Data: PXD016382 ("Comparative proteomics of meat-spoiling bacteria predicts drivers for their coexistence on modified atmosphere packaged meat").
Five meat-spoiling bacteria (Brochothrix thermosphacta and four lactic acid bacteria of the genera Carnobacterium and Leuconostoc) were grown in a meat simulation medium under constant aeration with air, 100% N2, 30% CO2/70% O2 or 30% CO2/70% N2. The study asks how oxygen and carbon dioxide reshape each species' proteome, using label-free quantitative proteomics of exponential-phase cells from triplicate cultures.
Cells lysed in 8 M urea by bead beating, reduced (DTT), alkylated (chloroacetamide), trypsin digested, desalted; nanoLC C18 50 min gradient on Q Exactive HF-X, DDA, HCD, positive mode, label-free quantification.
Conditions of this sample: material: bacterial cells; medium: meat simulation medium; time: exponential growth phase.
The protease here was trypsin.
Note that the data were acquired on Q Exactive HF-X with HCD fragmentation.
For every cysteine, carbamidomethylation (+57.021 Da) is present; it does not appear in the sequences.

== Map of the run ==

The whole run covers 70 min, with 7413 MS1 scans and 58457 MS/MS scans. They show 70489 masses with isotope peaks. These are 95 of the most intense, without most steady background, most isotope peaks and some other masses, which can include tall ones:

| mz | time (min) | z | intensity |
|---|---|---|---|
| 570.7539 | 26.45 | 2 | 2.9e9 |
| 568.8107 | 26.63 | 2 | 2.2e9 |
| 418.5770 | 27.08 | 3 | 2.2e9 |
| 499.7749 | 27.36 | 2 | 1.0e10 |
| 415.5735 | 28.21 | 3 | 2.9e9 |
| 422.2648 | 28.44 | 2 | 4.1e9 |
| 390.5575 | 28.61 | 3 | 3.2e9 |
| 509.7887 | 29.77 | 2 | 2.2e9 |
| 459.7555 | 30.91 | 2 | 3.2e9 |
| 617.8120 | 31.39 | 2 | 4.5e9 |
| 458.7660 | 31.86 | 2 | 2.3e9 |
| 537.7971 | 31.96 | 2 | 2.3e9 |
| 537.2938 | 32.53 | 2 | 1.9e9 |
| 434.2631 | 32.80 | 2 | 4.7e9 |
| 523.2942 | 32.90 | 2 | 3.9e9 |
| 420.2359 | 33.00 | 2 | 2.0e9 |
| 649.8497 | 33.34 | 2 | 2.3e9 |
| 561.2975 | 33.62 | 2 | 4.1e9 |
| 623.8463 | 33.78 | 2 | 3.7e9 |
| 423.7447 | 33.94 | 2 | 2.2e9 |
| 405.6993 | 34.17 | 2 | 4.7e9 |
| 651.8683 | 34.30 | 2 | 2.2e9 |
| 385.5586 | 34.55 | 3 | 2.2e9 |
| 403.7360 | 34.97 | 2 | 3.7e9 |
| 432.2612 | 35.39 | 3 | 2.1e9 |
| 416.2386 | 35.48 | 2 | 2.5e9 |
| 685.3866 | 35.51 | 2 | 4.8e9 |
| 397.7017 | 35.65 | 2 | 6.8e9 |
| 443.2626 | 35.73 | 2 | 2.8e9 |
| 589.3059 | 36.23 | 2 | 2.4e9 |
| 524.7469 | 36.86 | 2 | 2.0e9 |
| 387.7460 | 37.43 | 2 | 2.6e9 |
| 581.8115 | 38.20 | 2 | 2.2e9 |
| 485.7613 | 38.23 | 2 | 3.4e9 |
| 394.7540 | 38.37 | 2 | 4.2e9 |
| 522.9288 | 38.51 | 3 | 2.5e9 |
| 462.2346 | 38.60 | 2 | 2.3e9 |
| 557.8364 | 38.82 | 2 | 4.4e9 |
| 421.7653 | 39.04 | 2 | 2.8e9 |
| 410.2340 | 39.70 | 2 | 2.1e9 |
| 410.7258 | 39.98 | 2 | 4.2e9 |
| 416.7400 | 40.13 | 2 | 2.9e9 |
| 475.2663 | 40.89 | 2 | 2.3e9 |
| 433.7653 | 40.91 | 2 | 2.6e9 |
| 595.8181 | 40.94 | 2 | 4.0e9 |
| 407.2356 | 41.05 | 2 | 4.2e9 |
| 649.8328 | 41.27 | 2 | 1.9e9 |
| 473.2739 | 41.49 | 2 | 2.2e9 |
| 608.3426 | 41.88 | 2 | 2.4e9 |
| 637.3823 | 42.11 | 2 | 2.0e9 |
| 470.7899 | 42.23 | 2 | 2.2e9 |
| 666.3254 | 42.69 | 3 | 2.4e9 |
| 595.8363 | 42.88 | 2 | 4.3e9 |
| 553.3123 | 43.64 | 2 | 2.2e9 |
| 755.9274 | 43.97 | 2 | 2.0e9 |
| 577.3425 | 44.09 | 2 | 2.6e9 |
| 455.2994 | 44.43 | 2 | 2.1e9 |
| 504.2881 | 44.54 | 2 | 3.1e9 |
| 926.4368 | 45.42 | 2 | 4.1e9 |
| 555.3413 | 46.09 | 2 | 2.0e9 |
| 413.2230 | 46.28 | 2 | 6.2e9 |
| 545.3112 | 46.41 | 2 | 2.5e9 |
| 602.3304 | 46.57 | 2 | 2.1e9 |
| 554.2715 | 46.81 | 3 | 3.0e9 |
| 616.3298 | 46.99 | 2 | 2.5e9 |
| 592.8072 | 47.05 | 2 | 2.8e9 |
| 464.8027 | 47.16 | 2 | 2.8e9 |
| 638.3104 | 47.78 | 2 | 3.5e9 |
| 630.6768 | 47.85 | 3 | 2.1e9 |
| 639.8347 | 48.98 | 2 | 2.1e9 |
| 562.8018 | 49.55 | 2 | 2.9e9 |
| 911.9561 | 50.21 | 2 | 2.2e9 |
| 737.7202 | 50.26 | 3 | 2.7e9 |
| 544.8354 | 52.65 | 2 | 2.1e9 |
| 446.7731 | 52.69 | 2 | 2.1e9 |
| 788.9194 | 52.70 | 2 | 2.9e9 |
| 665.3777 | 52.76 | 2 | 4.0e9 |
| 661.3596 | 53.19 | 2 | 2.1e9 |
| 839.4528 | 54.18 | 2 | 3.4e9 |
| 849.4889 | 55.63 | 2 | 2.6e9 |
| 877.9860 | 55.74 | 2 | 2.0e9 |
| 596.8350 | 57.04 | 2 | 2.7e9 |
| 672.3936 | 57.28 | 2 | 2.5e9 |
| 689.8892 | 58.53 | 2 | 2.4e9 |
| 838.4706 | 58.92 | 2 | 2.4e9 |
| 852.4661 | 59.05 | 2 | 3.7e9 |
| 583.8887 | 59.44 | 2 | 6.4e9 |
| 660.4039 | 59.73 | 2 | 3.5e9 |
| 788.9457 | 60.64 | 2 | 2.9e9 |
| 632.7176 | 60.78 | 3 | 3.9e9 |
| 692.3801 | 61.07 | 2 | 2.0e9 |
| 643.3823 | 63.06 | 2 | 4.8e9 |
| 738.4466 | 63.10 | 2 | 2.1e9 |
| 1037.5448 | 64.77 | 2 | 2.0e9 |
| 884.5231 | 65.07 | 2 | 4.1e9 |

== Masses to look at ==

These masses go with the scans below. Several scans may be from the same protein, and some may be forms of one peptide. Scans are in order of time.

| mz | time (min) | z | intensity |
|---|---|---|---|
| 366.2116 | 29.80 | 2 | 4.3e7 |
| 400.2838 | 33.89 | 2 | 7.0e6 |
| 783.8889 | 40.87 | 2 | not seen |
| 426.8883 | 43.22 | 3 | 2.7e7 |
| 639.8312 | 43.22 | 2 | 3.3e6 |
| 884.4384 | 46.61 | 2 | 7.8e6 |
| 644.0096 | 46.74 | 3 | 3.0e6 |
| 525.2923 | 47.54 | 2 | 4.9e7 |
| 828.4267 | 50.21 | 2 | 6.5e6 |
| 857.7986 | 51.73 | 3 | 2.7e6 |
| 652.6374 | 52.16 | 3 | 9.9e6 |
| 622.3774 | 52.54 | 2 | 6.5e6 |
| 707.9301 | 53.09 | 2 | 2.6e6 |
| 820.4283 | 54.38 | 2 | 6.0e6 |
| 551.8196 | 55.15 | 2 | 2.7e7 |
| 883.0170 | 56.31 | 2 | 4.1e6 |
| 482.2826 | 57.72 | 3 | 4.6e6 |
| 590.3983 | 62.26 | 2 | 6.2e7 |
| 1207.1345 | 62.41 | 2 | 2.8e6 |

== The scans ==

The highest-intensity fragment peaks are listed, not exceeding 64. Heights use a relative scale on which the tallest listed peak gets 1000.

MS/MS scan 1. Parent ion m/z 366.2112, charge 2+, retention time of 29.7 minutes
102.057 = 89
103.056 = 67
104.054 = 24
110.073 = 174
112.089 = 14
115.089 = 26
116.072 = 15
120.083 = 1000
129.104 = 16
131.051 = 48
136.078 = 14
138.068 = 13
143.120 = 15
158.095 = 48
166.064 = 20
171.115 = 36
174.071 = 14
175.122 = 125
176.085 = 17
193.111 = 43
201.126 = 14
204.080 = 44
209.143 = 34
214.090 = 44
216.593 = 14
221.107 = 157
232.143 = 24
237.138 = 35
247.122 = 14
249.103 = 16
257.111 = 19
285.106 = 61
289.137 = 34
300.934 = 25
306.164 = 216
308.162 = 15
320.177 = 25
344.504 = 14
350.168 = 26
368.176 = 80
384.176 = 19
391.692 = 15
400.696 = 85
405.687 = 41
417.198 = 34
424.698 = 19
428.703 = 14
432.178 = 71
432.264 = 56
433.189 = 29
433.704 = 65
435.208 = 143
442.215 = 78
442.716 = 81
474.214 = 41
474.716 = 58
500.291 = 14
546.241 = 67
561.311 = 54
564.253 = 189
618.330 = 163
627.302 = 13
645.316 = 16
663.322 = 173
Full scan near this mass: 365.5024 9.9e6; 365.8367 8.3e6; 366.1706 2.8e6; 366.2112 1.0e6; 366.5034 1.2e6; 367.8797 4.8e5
Possible peptides:
* LGESIGR | 90%
Protein: tRNA threonylcarbamoyladenosine biosynthesis protein TsaE (tsaE, A0A1D2K4Q0)
Fragment matches:
175.122 → y1
232.143 → y2
432.264 → y4
561.311 → y5
618.330 → y6
171.115 → b2
158.095 → y1-17
143.120 → a2
102.057 → immonium E
112.089 → immonium R-17
Probable second peptide in the scan: FM(ox)HVEEMR [z=3] - y2 306.164, b3 432.178, y3 435.208, y4 564.253, y5 663.322

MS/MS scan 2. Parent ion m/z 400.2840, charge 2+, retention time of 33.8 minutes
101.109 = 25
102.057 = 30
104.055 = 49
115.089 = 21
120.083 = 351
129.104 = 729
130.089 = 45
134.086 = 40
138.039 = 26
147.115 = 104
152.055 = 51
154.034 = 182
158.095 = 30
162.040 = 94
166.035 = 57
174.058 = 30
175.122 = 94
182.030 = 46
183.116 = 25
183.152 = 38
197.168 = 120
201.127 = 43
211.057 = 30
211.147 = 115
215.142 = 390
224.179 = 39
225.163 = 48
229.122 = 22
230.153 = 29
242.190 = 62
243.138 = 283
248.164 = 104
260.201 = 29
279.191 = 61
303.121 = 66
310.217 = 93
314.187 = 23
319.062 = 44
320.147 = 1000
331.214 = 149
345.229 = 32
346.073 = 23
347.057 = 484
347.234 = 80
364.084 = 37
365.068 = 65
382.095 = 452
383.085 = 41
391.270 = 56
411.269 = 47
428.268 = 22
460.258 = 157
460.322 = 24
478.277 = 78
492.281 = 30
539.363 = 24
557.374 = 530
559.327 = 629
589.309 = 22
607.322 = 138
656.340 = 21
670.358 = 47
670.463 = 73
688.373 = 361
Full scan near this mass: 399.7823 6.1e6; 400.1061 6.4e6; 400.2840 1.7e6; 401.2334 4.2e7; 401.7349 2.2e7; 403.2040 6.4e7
Possible peptides:
* KLPLVTK isolated at M+1 | 98%
Protein: Coenzyme A biosynthesis bifunctional protein CoaBC (coaBC, A0A2X0R907)
Fragment matches:
147.115 → y1
248.164 → y2
347.234 → y3
460.322 → y4
557.374 → y5
279.191 → y5(2+)
670.463 → y6
242.190 → b2
129.104 → y1-18
130.089 → y1-17
230.153 → y2-18
539.363 → y5-18
224.179 → b2-18
225.163 → b2-17
101.109 → a1
391.270 → precursor-17(2+)

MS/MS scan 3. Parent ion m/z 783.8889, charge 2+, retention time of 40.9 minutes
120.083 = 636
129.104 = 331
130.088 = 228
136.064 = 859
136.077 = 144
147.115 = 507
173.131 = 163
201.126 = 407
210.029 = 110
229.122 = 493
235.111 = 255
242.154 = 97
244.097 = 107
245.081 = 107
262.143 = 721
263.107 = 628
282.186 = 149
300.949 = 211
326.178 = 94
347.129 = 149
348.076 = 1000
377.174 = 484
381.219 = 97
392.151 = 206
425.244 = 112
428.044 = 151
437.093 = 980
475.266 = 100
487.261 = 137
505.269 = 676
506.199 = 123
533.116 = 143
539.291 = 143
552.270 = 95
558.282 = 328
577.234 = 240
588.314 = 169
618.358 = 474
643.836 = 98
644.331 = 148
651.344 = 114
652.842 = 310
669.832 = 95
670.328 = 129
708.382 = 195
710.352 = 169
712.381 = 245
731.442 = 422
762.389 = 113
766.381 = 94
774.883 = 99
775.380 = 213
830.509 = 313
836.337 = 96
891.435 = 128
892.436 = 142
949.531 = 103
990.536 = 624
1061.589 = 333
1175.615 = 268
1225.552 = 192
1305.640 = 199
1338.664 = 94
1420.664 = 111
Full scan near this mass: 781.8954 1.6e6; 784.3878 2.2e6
Possible peptides:
* FDENACVIIKDDK | 99%
Protein: Large ribosomal subunit protein uL14 (rplNA, A0A1D2JVB3)
Fragment matches:
147.115 → y1
262.143 → y2
377.174 → y3
505.269 → y4
618.358 → y5
731.442 → y6
830.509 → y7
990.536 → y8
1061.589 → y9
1175.615 → y10
588.314 → y10(2+)
652.842 → y11(2+)
710.352 → y12(2+)
263.107 → b2
392.151 → b3
506.199 → b4
577.234 → b5
836.337 → b7
1305.640 → b11
1420.664 → b12
129.104 → y1-18
130.088 → y1-17
487.261 → y4-18
643.836 → y11-18(2+)
644.331 → y11-17(2+)
235.111 → a2
774.883 → precursor-18(2+)
775.380 → precursor-17(2+)
244.097 → internal EN
245.081 → internal DE
120.083 → immonium F

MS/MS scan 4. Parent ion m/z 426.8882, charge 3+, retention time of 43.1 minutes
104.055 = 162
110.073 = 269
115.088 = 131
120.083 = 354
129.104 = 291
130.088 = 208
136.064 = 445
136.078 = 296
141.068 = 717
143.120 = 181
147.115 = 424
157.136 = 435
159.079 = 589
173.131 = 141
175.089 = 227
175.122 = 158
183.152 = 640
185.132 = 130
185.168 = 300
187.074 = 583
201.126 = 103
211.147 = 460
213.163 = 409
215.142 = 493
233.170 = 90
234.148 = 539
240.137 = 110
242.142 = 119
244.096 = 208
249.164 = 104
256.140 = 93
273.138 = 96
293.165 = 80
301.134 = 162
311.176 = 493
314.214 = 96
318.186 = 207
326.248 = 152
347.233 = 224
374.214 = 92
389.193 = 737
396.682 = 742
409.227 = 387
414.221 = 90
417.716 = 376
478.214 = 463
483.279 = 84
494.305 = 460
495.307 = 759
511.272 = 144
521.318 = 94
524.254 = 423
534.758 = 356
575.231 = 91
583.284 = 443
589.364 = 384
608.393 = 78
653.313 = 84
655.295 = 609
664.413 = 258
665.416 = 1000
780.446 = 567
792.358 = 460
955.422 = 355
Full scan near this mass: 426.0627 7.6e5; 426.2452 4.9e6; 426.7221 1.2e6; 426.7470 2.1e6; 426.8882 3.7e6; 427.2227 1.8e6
Possible peptides:
* LPLYHMDAYR | 99%
Protein: tRNA threonylcarbamoyladenosine biosynthesis protein TsaE (tsaE, A0A1D2K4Q0)
Fragment matches:
175.122 → y1
409.227 → y3
524.254 → y4
655.295 → y5
792.358 → y6
396.682 → y6(2+)
955.422 → y7
478.214 → y7(2+)
534.758 → y8(2+)
583.284 → y9(2+)
389.193 → y9(3+)
211.147 → b2
183.152 → a2
374.214 → internal PLY
414.221 → internal LYH
511.272 → internal PLYH
104.055 → immonium M
110.073 → immonium H
136.078 → immonium Y
Probable second peptide in the scan: ADGIFLSK [z=2] - y1 147.115, b2 187.074, y2 234.148, b3 244.096, y3 347.233, y4 494.305, y6 664.413

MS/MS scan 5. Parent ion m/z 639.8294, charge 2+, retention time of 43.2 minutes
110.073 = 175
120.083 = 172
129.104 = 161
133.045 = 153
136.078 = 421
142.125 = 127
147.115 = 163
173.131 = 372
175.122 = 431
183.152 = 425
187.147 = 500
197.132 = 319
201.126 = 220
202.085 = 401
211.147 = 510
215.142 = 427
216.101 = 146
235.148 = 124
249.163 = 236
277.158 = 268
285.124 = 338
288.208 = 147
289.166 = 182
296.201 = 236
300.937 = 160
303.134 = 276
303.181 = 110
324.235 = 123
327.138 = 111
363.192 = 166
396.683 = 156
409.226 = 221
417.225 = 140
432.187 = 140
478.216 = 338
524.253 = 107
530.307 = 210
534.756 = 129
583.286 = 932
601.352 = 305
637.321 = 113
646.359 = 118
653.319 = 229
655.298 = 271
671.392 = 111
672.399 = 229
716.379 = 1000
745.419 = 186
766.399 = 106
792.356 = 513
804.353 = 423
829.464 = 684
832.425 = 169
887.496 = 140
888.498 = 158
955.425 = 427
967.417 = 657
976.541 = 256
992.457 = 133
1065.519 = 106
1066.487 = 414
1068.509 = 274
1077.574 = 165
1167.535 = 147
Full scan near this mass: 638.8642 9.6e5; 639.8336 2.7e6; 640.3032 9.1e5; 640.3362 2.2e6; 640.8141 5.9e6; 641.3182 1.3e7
Same neutral mass as scan 4, in a different charge state and at about the same time. The peaks in common include scan 4's y4, y5, y6, y6(2+), y7, y7(2+), y8(2+) and y9(2+).
Possible peptides:
* LPLYHMDAYR | 99%
Protein: tRNA threonylcarbamoyladenosine biosynthesis protein TsaE (tsaE, A0A1D2K4Q0)
Fragment matches:
175.122 → y1
409.226 → y3
524.253 → y4
655.298 → y5
792.356 → y6
396.683 → y6(2+)
955.425 → y7
478.216 → y7(2+)
1068.509 → y8
534.756 → y8(2+)
583.286 → y9(2+)
211.147 → b2
324.235 → b3
183.152 → a2
110.073 → immonium H
136.078 → immonium Y
Probable second peptide in the scan: LTVYYYDTDK [z=2] - y1 147.115, b2 215.142, y3 363.192, y6 804.353, y7 967.417, y8 1066.487, y9 1167.535

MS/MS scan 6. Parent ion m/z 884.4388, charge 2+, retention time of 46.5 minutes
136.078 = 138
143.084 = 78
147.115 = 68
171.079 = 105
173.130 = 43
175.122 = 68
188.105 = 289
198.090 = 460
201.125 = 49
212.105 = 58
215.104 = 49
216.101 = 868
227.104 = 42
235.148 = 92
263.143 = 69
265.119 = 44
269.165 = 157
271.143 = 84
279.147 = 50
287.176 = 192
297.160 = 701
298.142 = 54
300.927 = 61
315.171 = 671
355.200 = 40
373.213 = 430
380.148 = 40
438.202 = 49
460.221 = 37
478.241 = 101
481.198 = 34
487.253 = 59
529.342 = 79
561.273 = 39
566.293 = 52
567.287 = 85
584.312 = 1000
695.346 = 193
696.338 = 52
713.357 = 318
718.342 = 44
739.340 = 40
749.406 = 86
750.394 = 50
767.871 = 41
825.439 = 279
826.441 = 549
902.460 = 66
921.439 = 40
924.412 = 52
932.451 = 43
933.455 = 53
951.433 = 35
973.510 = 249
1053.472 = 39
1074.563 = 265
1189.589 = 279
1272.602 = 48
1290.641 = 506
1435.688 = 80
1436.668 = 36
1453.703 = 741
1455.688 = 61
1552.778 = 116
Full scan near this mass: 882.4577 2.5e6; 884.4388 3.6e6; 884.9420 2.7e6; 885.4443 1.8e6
Possible peptides:
* NTVYTDTFIEPNPEK | 99%
Protein: Coenzyme A biosynthesis bifunctional protein CoaBC (coaBC, A0A2X0R907)
Fragment matches:
147.115 → y1
373.213 → y3
487.253 → y4
584.312 → y5
713.357 → y6
826.441 → y7
973.510 → y8
1074.563 → y9
1189.589 → y10
1290.641 → y11
1453.703 → y12
1552.778 → y13
216.101 → b2
315.171 → b3
478.241 → b4
355.200 → y3-18
567.287 → y5-17
695.346 → y6-18
1435.688 → y12-18
1436.668 → y12-17
198.090 → b2-18
297.160 → b3-18
298.142 → b3-17
460.221 → b4-18
561.273 → b5-18
188.105 → a2
287.176 → a3
173.130 → internal TV-28
201.125 → internal TV
212.105 → internal PN
227.104 → internal EP
235.148 → internal VY-28
263.143 → internal VY
380.148 → internal YTD
438.202 → internal EPNP
481.198 → internal YTDT
136.078 → immonium Y

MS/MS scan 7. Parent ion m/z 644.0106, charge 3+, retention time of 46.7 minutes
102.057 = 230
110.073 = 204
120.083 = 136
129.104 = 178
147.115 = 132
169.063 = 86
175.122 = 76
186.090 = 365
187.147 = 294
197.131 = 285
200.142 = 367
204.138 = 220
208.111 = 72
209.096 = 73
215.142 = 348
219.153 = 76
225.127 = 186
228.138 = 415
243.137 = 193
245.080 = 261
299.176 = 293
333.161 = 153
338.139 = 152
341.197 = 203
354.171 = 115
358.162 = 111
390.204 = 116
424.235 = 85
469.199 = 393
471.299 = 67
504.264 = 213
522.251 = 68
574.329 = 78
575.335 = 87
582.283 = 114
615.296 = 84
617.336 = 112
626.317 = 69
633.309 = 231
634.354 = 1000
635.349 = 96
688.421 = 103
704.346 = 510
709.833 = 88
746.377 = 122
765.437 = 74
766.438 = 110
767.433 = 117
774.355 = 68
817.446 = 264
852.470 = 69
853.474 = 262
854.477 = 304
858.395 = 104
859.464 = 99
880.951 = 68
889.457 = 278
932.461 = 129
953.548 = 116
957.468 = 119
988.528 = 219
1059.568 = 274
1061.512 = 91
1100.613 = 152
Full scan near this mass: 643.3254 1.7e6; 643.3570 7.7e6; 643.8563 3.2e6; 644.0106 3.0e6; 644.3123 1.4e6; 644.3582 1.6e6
Possible peptides:
* RLQANDCVLLEGDLGAGK isolated at M+1 | 90%
Protein: tRNA threonylcarbamoyladenosine biosynthesis protein TsaE (tsaE, A0A1D2K4Q0)
Fragment matches:
147.115 → y1
204.138 → y2
617.336 → y7
746.377 → y8
859.464 → y9
858.395 → b7
957.468 → b8
129.104 → y1-18
102.057 → immonium E

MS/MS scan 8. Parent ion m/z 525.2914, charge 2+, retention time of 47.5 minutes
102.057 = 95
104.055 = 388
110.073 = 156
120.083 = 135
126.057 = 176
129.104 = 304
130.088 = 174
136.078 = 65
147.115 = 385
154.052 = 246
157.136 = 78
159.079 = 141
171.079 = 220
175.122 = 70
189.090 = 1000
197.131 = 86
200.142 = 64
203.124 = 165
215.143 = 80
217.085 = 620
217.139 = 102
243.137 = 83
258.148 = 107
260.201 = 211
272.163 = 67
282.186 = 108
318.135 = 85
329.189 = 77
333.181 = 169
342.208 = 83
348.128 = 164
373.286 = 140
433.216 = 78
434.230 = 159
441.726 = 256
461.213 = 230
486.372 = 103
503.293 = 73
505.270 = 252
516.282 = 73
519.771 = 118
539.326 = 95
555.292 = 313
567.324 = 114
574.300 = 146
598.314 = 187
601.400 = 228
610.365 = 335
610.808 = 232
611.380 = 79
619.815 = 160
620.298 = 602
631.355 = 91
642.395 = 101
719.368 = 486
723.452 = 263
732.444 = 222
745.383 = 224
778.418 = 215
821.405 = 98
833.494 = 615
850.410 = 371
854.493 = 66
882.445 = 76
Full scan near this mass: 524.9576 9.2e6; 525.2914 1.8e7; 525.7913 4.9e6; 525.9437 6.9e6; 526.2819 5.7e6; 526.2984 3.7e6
Possible peptides:
* SETMDIIIK | 99%
Protein: Coenzyme A biosynthesis bifunctional protein CoaBC (coaBC, A0A2X0R907)
Fragment matches:
147.115 → y1
260.201 → y2
373.286 → y3
486.372 → y4
601.400 → y5
732.444 → y6
833.494 → y7
217.085 → b2
318.135 → b3
129.104 → y1-18
130.088 → y1-17
189.090 → a2
516.282 → precursor-18(2+)
342.208 → internal DII
348.128 → internal TMD
461.213 → internal TMDI
102.057 → immonium E
104.055 → immonium M
Probable second peptide in the scan: AKEPLAIMVDATGEK [z=3] - b2 200.142, b3 329.189, y3 333.181, y4 434.230, y5 505.270, b5 539.326, b6 610.365, y6 620.298, y7 719.368, b7 723.452, y8 850.410, b8 854.493

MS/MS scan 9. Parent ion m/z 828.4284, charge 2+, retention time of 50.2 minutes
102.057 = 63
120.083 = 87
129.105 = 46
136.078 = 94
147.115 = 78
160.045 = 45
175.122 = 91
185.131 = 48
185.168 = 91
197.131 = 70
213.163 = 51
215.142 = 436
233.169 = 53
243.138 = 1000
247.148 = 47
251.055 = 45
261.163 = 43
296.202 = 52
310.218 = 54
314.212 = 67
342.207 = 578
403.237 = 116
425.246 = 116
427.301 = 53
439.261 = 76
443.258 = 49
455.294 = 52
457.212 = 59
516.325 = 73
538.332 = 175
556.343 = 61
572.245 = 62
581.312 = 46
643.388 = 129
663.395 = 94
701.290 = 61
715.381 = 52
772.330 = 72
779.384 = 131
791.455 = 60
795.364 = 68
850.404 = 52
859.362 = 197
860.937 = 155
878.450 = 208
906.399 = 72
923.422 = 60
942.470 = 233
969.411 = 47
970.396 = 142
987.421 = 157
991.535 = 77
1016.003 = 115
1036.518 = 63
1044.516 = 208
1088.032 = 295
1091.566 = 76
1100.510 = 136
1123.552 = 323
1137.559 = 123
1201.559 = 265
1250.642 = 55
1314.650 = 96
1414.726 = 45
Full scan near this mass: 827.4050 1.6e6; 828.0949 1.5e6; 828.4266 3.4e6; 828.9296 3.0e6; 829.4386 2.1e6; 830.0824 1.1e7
Possible peptides:
* IEVITIQSAEDM(ox)YK | 99%
Protein: Coenzyme A biosynthesis bifunctional protein CoaBC (coaBC, A0A2X0R907)
Fragment matches:
147.115 → y1
572.245 → y4
701.290 → y5
772.330 → y6
859.362 → y7
987.421 → y8
1100.510 → y9
1201.559 → y10
1314.650 → y11
243.138 → b2
342.207 → b3
455.294 → b4
556.343 → b5
129.105 → y1-18
795.364 → y7-64
923.422 → y8-64
969.411 → y8-18
970.396 → y8-17
1137.559 → y10-64
1250.642 → y11-64
538.332 → b5-18
215.142 → a2
314.212 → a3
427.301 → a4
185.168 → internal VI-28
213.163 → internal VI
443.258 → internal EVIT
102.057 → immonium E
136.078 → immonium Y

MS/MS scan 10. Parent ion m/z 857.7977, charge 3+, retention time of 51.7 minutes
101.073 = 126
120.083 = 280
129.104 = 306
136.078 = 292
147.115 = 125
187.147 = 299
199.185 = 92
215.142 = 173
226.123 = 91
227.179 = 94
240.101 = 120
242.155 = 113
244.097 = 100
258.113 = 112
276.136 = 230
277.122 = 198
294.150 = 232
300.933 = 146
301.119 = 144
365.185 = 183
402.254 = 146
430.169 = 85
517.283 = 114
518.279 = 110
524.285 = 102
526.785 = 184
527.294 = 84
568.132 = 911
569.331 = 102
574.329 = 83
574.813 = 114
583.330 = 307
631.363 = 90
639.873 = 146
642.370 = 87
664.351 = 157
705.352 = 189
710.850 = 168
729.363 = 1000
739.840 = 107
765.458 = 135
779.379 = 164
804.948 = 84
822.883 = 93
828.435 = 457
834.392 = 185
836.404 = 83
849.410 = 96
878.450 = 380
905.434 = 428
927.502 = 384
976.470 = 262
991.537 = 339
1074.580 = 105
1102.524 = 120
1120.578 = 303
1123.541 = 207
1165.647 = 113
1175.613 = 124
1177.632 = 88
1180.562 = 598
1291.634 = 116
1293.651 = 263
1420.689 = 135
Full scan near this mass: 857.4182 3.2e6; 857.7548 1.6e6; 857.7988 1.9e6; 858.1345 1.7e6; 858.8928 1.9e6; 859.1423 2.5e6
Possible peptides:
* TLGQNKPQGQLLIGFAAESQDVEK | 90%
Protein: Coenzyme A biosynthesis bifunctional protein CoaBC (coaBC, A0A2X0R907)
Fragment matches:
147.115 → y1
705.352 → y6
834.392 → y7
905.434 → y8
976.470 → y9
1123.541 → y10
1180.562 → y11
1293.651 → y12
215.142 → b2
642.370 → b6
526.785 → b10(2+)
1165.647 → b11
583.330 → b11(2+)
639.873 → b12(2+)
129.104 → y1-18
574.813 → b11-17(2+)
631.363 → b12-17(2+)
187.147 → a2
276.136 → internal GFA
101.073 → immonium Q
120.083 → immonium F

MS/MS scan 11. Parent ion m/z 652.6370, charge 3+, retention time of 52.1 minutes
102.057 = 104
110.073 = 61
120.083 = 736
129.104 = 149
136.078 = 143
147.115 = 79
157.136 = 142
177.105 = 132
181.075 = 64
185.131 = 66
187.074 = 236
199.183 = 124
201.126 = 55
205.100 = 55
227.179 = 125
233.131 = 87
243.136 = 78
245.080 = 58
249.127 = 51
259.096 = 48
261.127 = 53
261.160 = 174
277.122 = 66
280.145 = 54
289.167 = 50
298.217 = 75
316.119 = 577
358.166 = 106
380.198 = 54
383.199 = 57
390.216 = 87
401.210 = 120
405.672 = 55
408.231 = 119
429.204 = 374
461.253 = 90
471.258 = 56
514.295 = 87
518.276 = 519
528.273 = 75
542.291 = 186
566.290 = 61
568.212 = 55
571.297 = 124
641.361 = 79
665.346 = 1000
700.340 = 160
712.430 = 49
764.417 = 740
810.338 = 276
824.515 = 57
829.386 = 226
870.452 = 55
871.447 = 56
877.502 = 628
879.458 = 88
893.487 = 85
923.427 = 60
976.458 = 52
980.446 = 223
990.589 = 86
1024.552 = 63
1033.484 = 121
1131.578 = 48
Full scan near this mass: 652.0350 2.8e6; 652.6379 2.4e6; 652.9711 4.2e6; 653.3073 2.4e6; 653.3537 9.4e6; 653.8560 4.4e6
Possible peptides:
* LEHAEDDLGFEEYFNK | 99%
Protein: tRNA threonylcarbamoyladenosine biosynthesis protein TsaE (tsaE, A0A1D2K4Q0)
Fragment matches:
147.115 → y1
261.160 → y2
408.231 → y3
571.297 → y4
700.340 → y5
829.386 → y6
976.458 → y7
1033.484 → y8
243.136 → b2
380.198 → b3
810.338 → b7
405.672 → b7(2+)
923.427 → b8
980.446 → b9
129.104 → y1-18
102.057 → immonium E
110.073 → immonium H
120.083 → immonium F
136.078 → immonium Y
Probable second peptide in the scan: ADEILVFGATGGR [z=2] - b2 187.074, y3 289.167, b3 316.119, y4 390.216, b4 429.204, y5 461.253, y6 518.276, b5 542.291, b6 641.361, y7 665.346, y8 764.417, y9 877.502, y10 990.589, b12 1131.578

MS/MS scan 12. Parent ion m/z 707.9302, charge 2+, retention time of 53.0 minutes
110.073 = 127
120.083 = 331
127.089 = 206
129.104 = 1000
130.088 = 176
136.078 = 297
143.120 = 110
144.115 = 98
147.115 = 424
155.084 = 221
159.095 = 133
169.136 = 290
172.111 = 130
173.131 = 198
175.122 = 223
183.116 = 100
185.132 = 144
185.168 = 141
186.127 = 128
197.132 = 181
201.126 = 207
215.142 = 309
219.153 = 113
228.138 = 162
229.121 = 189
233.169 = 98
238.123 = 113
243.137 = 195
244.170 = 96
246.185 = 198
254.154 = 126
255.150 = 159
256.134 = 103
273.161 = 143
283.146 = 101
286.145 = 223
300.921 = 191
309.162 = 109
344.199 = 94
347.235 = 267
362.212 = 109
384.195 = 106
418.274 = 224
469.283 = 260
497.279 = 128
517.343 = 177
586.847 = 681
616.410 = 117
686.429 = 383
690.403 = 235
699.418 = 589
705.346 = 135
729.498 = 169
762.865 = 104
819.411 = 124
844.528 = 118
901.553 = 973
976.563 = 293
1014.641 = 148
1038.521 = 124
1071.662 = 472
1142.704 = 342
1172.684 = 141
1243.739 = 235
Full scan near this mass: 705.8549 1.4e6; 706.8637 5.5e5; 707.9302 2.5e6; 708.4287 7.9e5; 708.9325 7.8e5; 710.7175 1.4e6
Possible peptides:
* (carb)-KTAGIGDIVVATVK | 90%
Protein: Large ribosomal subunit protein uL14 (rplNA, A0A1D2JVB3)
Fragment matches:
147.115 → y1
246.185 → y2
347.235 → y3
418.274 → y4
517.343 → y5
616.410 → y6
729.498 → y7
844.528 → y8
901.553 → y9
1014.641 → y10
1071.662 → y11
1142.704 → y12
1243.739 → y13
172.111 → b1
273.161 → b2
344.199 → b3
129.104 → y1-18
130.088 → y1-17
255.150 → b2-18
256.134 → b2-17
384.195 → b4-17
497.279 → b5-17
144.115 → a1
699.418 → precursor-17(2+)
228.138 → internal GIG
286.145 → internal IGD

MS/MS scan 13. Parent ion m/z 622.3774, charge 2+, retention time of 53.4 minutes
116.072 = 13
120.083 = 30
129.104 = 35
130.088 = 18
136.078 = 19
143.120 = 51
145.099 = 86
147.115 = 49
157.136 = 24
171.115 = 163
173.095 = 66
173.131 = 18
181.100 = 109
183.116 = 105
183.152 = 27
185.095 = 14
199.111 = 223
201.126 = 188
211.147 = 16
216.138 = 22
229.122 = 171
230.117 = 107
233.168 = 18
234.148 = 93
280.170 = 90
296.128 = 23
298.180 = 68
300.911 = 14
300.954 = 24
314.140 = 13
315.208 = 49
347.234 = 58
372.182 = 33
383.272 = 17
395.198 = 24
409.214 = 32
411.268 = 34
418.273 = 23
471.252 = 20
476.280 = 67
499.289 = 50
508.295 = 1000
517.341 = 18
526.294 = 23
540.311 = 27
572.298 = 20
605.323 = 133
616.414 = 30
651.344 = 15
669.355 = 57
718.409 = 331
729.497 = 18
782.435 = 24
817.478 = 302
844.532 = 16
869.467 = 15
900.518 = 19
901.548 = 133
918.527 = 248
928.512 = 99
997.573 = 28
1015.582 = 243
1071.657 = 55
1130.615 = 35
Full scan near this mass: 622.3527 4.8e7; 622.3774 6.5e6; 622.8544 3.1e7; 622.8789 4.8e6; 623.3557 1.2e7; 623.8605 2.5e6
Compared with scan 12, the neutral mass is about 171.11 Da lighter. Shared peaks include scan 12's y3, y4, y5, y6, y7, y8, y9 and y11. Shifted by that mass: that scan's b3 to 173.095 (b2 here).
Possible peptides:
* TAGIGDIVVATVK | 90%
Protein: Large ribosomal subunit protein uL14 (rplNA, A0A1D2JVB3)
Fragment matches:
147.115 → y1
347.234 → y3
418.273 → y4
517.341 → y5
616.414 → y6
729.497 → y7
844.532 → y8
901.548 → y9
1071.657 → y11
173.095 → b2
230.117 → b3
129.104 → y1-18
130.088 → y1-17
145.099 → a2
Probable second peptide in the scan: LDPTVLEEISK [z=2] - b2 229.122, y2 234.148, y4 476.280, b5 526.294, y5 605.323, y6 718.409, y7 817.478, y8 918.527, y9 1015.582, y10 1130.615

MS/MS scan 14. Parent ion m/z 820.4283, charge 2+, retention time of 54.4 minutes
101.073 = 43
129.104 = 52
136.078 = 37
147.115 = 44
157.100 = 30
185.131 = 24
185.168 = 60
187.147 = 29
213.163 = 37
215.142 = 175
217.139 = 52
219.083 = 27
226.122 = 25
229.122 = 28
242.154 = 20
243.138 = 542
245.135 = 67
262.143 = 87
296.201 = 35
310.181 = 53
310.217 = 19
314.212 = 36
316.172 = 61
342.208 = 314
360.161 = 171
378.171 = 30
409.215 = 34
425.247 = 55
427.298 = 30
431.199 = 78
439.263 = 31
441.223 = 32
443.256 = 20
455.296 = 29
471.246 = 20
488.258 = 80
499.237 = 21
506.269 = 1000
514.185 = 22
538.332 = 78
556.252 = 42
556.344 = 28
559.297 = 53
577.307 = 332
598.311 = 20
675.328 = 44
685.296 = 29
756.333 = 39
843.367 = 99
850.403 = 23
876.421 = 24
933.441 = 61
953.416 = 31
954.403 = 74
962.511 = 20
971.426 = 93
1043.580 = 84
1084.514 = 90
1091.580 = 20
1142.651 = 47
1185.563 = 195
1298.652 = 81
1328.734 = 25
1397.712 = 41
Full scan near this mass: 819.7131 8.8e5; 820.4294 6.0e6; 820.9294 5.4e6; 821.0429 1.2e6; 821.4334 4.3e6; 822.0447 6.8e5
Against scan 9, this peptide measures about 16.00 Da lighter. Recurring here: that scan's b2, b3, b4, b5 and y1. Moved by the same mass: that scan's y4 to 556.252, y5 to 685.296, y6 to 756.333, y7 to 843.367, y8 to 971.426.
Possible peptides:
* IEVITIQSAEDMYK | 99%
Protein: Coenzyme A biosynthesis bifunctional protein CoaBC (coaBC, A0A2X0R907)
Fragment matches:
147.115 → y1
310.181 → y2
441.223 → y3
556.252 → y4
685.296 → y5
756.333 → y6
843.367 → y7
971.426 → y8
1084.514 → y9
1185.563 → y10
1298.652 → y11
1397.712 → y12
243.138 → b2
342.208 → b3
455.296 → b4
556.344 → b5
129.104 → y1-18
953.416 → y8-18
954.403 → y8-17
538.332 → b5-18
215.142 → a2
314.212 → a3
427.298 → a4
185.168 → internal VI-28
213.163 → internal VI
229.122 → internal EV
242.154 → internal IQ
443.256 → internal EVIT
101.073 → immonium Q
136.078 → immonium Y
Probable second peptide in the scan: SPQWVGGGVVFGPTPR [z=2] - b4 499.237, b5 598.311, y11 1043.580, y12 1142.651, y13 1328.734

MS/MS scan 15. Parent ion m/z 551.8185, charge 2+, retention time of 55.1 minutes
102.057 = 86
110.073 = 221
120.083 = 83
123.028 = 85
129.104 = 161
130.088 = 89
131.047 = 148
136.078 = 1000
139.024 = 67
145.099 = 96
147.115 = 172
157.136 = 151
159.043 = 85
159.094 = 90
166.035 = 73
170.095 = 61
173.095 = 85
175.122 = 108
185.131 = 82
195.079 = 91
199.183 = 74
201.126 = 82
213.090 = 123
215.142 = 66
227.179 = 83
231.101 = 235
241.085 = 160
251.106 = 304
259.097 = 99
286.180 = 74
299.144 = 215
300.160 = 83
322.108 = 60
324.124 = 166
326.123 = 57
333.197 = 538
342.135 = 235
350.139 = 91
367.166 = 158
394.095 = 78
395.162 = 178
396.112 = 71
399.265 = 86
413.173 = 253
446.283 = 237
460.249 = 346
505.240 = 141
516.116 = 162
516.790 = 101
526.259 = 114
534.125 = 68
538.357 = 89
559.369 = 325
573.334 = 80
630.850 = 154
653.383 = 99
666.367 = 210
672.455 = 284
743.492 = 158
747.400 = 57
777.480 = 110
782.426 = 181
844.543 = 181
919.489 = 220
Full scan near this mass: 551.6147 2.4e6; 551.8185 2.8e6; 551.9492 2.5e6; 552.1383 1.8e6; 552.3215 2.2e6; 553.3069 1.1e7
Possible peptides:
* EETALLIWK | 99%
Protein: Coenzyme A biosynthesis bifunctional protein CoaBC (coaBC, A0A2X0R907)
Fragment matches:
147.115 → y1
333.197 → y2
446.283 → y3
559.369 → y4
672.455 → y5
743.492 → y6
844.543 → y7
259.097 → b2
129.104 → y1-18
130.088 → y1-17
241.085 → b2-18
342.135 → b3-18
413.173 → b4-18
526.259 → b5-18
102.057 → a1
231.101 → a2
286.180 → internal TAL
399.265 → internal TALL
159.094 → immonium W

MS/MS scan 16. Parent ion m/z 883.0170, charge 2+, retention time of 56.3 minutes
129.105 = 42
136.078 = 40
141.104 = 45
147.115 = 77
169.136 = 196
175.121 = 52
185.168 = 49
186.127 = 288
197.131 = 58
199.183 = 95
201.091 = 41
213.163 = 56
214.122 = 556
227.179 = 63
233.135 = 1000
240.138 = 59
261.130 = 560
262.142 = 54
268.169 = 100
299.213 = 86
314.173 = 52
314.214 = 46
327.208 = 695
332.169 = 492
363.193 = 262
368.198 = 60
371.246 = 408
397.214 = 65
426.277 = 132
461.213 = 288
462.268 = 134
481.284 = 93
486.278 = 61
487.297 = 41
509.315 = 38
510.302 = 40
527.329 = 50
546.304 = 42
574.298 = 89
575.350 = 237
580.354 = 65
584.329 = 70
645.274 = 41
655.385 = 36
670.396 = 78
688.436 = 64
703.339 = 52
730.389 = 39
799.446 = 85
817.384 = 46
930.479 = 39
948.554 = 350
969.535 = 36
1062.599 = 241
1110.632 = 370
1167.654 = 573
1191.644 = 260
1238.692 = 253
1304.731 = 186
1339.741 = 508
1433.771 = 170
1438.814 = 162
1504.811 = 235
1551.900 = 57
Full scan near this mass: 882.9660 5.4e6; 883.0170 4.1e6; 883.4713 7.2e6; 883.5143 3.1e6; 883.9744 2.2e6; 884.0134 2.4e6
Possible peptides:
* NVLVTAGPTIEAIDPVR | 90%
Protein: Coenzyme A biosynthesis bifunctional protein CoaBC (coaBC, A0A2X0R907)
Fragment matches:
175.121 → y1
371.246 → y3
486.278 → y4
670.396 → y6
799.446 → y7
1110.632 → y10
1167.654 → y11
584.329 → y11(2+)
1238.692 → y12
1339.741 → y13
1438.814 → y14
1551.900 → y15
214.122 → b2
327.208 → b3
426.277 → b4
527.329 → b5
655.385 → b7
509.315 → b5-18
510.302 → b5-17
580.354 → b6-18
186.127 → a2
299.213 → a3
169.136 → internal PV-28
185.168 → internal VL-28
197.131 → internal PV
201.091 → internal EA
213.163 → internal VL
314.173 → internal IEA
314.214 → internal LVT
397.214 → internal AIDP

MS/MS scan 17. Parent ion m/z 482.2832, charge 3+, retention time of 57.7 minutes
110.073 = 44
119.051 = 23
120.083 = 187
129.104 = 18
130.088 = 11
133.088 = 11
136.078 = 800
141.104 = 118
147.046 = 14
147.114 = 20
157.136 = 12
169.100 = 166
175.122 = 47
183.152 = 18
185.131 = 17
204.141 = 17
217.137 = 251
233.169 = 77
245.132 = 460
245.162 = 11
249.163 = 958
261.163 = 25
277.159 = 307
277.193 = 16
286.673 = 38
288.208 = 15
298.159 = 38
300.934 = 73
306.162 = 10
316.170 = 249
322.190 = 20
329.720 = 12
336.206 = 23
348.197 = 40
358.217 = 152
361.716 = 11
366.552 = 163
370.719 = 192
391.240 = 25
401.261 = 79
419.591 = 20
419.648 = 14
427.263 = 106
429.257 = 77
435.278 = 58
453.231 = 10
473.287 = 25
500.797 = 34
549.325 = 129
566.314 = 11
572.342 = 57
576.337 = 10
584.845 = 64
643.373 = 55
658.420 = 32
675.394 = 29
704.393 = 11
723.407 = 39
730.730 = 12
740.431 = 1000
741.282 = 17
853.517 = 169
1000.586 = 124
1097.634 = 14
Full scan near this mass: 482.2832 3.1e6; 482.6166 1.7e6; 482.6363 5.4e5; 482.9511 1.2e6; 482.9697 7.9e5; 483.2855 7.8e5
Possible peptides:
* YIAPFLPAHFLR | 99%
Protein: tRNA threonylcarbamoyladenosine biosynthesis protein TsaE (tsaE, A0A1D2K4Q0)
Fragment matches:
175.122 → y1
288.208 → y2
435.278 → y3
572.342 → y4
286.673 → y4(2+)
643.373 → y5
322.190 → y5(2+)
740.431 → y6
370.719 → y6(2+)
853.517 → y7
427.263 → y7(2+)
1000.586 → y8
500.797 → y8(2+)
1097.634 → y9
549.325 → y9(2+)
366.552 → y9(3+)
584.845 → y10(2+)
277.159 → b2
348.197 → b3
723.407 → y6-17
249.163 → a2
141.104 → internal AP-28
157.136 → internal IA-28
169.100 → internal AP
185.131 → internal IA
217.137 → internal PF-28
233.169 → internal FL-28
245.132 → internal PF
261.163 → internal FL
306.162 → internal PAH
316.170 → internal APF
358.217 → internal PFL
429.257 → internal IAPF
453.231 → internal PAHF
566.314 → internal PAHFL
110.073 → immonium H
120.083 → immonium F
136.078 → immonium Y

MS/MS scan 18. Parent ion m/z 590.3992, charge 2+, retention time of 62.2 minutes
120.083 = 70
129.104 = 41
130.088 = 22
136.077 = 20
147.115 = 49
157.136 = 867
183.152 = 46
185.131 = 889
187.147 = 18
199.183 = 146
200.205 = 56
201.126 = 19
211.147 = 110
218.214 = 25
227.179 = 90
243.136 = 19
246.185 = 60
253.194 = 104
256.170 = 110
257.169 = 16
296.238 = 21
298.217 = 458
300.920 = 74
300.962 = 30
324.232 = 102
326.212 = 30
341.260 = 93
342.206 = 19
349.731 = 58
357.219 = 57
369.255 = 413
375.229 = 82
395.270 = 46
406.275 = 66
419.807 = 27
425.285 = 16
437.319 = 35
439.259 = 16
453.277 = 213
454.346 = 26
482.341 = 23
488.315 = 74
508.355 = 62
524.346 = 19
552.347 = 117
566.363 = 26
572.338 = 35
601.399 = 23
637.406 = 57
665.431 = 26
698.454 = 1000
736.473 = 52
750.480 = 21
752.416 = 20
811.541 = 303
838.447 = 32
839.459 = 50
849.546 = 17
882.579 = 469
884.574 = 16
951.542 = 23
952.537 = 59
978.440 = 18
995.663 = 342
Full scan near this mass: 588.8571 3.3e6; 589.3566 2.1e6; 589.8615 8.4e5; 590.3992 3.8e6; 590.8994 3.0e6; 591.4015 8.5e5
Possible peptides:
* AIIALPLIEVK | 99%
Protein: Coenzyme A biosynthesis bifunctional protein CoaBC (coaBC, A0A2X0R907)
Fragment matches:
147.115 → y1
246.185 → y2
375.229 → y3
488.315 → y4
601.399 → y5
698.454 → y6
349.731 → y6(2+)
811.541 → y7
406.275 → y7(2+)
882.579 → y8
995.663 → y9
185.131 → b2
298.217 → b3
369.255 → b4
482.341 → b5
129.104 → y1-18
130.088 → y1-17
357.219 → y3-18
157.136 → a2
341.260 → a4
454.346 → a5
183.152 → internal LP-28
199.183 → internal II-28
211.147 → internal LP
227.179 → internal II
243.136 → internal IE
324.232 → internal LPL
342.206 → internal IEV
395.270 → internal IALP
437.319 → internal LPLI
453.277 → internal PLIE
552.347 → internal PLIEV

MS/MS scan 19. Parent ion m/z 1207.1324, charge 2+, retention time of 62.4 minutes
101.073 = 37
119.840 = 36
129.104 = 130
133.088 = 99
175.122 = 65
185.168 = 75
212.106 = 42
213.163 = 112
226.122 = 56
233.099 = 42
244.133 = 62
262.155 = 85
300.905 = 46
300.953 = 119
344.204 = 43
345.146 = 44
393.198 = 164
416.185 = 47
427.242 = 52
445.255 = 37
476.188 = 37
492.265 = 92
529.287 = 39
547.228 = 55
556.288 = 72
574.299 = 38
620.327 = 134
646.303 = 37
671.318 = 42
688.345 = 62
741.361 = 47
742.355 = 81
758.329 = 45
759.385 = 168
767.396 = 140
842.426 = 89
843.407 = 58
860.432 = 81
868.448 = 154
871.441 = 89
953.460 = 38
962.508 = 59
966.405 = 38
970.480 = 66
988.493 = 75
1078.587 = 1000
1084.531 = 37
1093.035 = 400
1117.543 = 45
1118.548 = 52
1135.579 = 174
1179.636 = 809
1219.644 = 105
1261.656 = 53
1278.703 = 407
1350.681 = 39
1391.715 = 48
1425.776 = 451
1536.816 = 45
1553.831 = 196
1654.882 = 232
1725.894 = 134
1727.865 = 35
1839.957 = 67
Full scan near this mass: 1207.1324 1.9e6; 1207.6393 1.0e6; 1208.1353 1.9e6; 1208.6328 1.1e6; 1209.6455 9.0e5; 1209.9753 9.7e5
Possible peptides:
* VIMTENATQFVTPLTFQVMSR | 99%
Protein: Coenzyme A biosynthesis bifunctional protein CoaBC (coaBC, A0A2X0R907)
Fragment matches:
175.122 → y1
262.155 → y2
393.198 → y3
492.265 → y4
620.327 → y5
767.396 → y6
868.448 → y7
1078.587 → y9
1179.636 → y10
1278.703 → y11
1425.776 → y12
1553.831 → y13
1654.882 → y14
1839.957 → y16
213.163 → b2
344.204 → b3
445.255 → b4
574.299 → b5
688.345 → b6
759.385 → b7
860.432 → b8
988.493 → b9
1536.816 → y13-17
427.242 → b4-18
556.288 → b5-18
671.318 → b6-17
742.355 → b7-17
842.426 → b8-18
843.407 → b8-17
970.480 → b9-18
1117.543 → b10-18
185.168 → a2
233.099 → internal MT
345.146 → internal TEN
416.185 → internal TENA
476.188 → internal MTEN
101.073 → immonium Q
1118.548 → b10-18 M+1

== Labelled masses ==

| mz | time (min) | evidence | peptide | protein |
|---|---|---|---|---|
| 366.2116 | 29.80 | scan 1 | LGESIGR | tsaE |
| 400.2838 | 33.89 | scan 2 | KLPLVTK isolated at M+1 | coaBC |
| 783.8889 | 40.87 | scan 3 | FDENACVIIKDDK | rplNA |
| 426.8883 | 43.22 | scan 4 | LPLYHMDAYR | tsaE |
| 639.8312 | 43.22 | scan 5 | LPLYHMDAYR | tsaE |
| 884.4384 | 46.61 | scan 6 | NTVYTDTFIEPNPEK | coaBC |
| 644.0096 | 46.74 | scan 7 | RLQANDCVLLEGDLGAGK isolated at M+1 | tsaE |
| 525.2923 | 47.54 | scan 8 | SETMDIIIK | coaBC |
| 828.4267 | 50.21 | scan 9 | IEVITIQSAEDM(ox)YK | coaBC |
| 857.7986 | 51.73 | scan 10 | TLGQNKPQGQLLIGFAAESQDVEK | coaBC |
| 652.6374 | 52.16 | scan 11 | LEHAEDDLGFEEYFNK | tsaE |
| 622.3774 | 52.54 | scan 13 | TAGIGDIVVATVK | rplNA |
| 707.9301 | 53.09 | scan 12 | (carb)-KTAGIGDIVVATVK | rplNA |
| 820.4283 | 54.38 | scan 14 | IEVITIQSAEDMYK | coaBC |
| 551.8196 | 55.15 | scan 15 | EETALLIWK | coaBC |
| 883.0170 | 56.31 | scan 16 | NVLVTAGPTIEAIDPVR | coaBC |
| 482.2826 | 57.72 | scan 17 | YIAPFLPAHFLR | tsaE |
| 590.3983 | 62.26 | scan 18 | AIIALPLIEVK | coaBC |
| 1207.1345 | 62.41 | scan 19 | VIMTENATQFVTPLTFQVMSR | coaBC |

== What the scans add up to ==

- Scans 1, 4, 5, 7, 11 and 17: 5 peptides of tRNA threonylcarbamoyladenosine biosynthesis protein TsaE (tsaE, A0A1D2K4Q0). These scans cover residues 15-39, 71-96 and 107-118 of its 151 residues.
- Scans 2, 6, 8, 9, 10, 14, 15, 16, 18 and 19: 9 peptides of Coenzyme A biosynthesis bifunctional protein CoaBC (coaBC, A0A2X0R907). These scans cover residues 35-70, 188-204, 244-257, 263-271, 309-332 and 375-401 of its 401 residues.
- Scans 3, 12 and 13: 3 peptides of Large ribosomal subunit protein uL14 (rplNA, A0A1D2JVB3). These scans cover residues 31-44 and 79-91 of its 122 residues.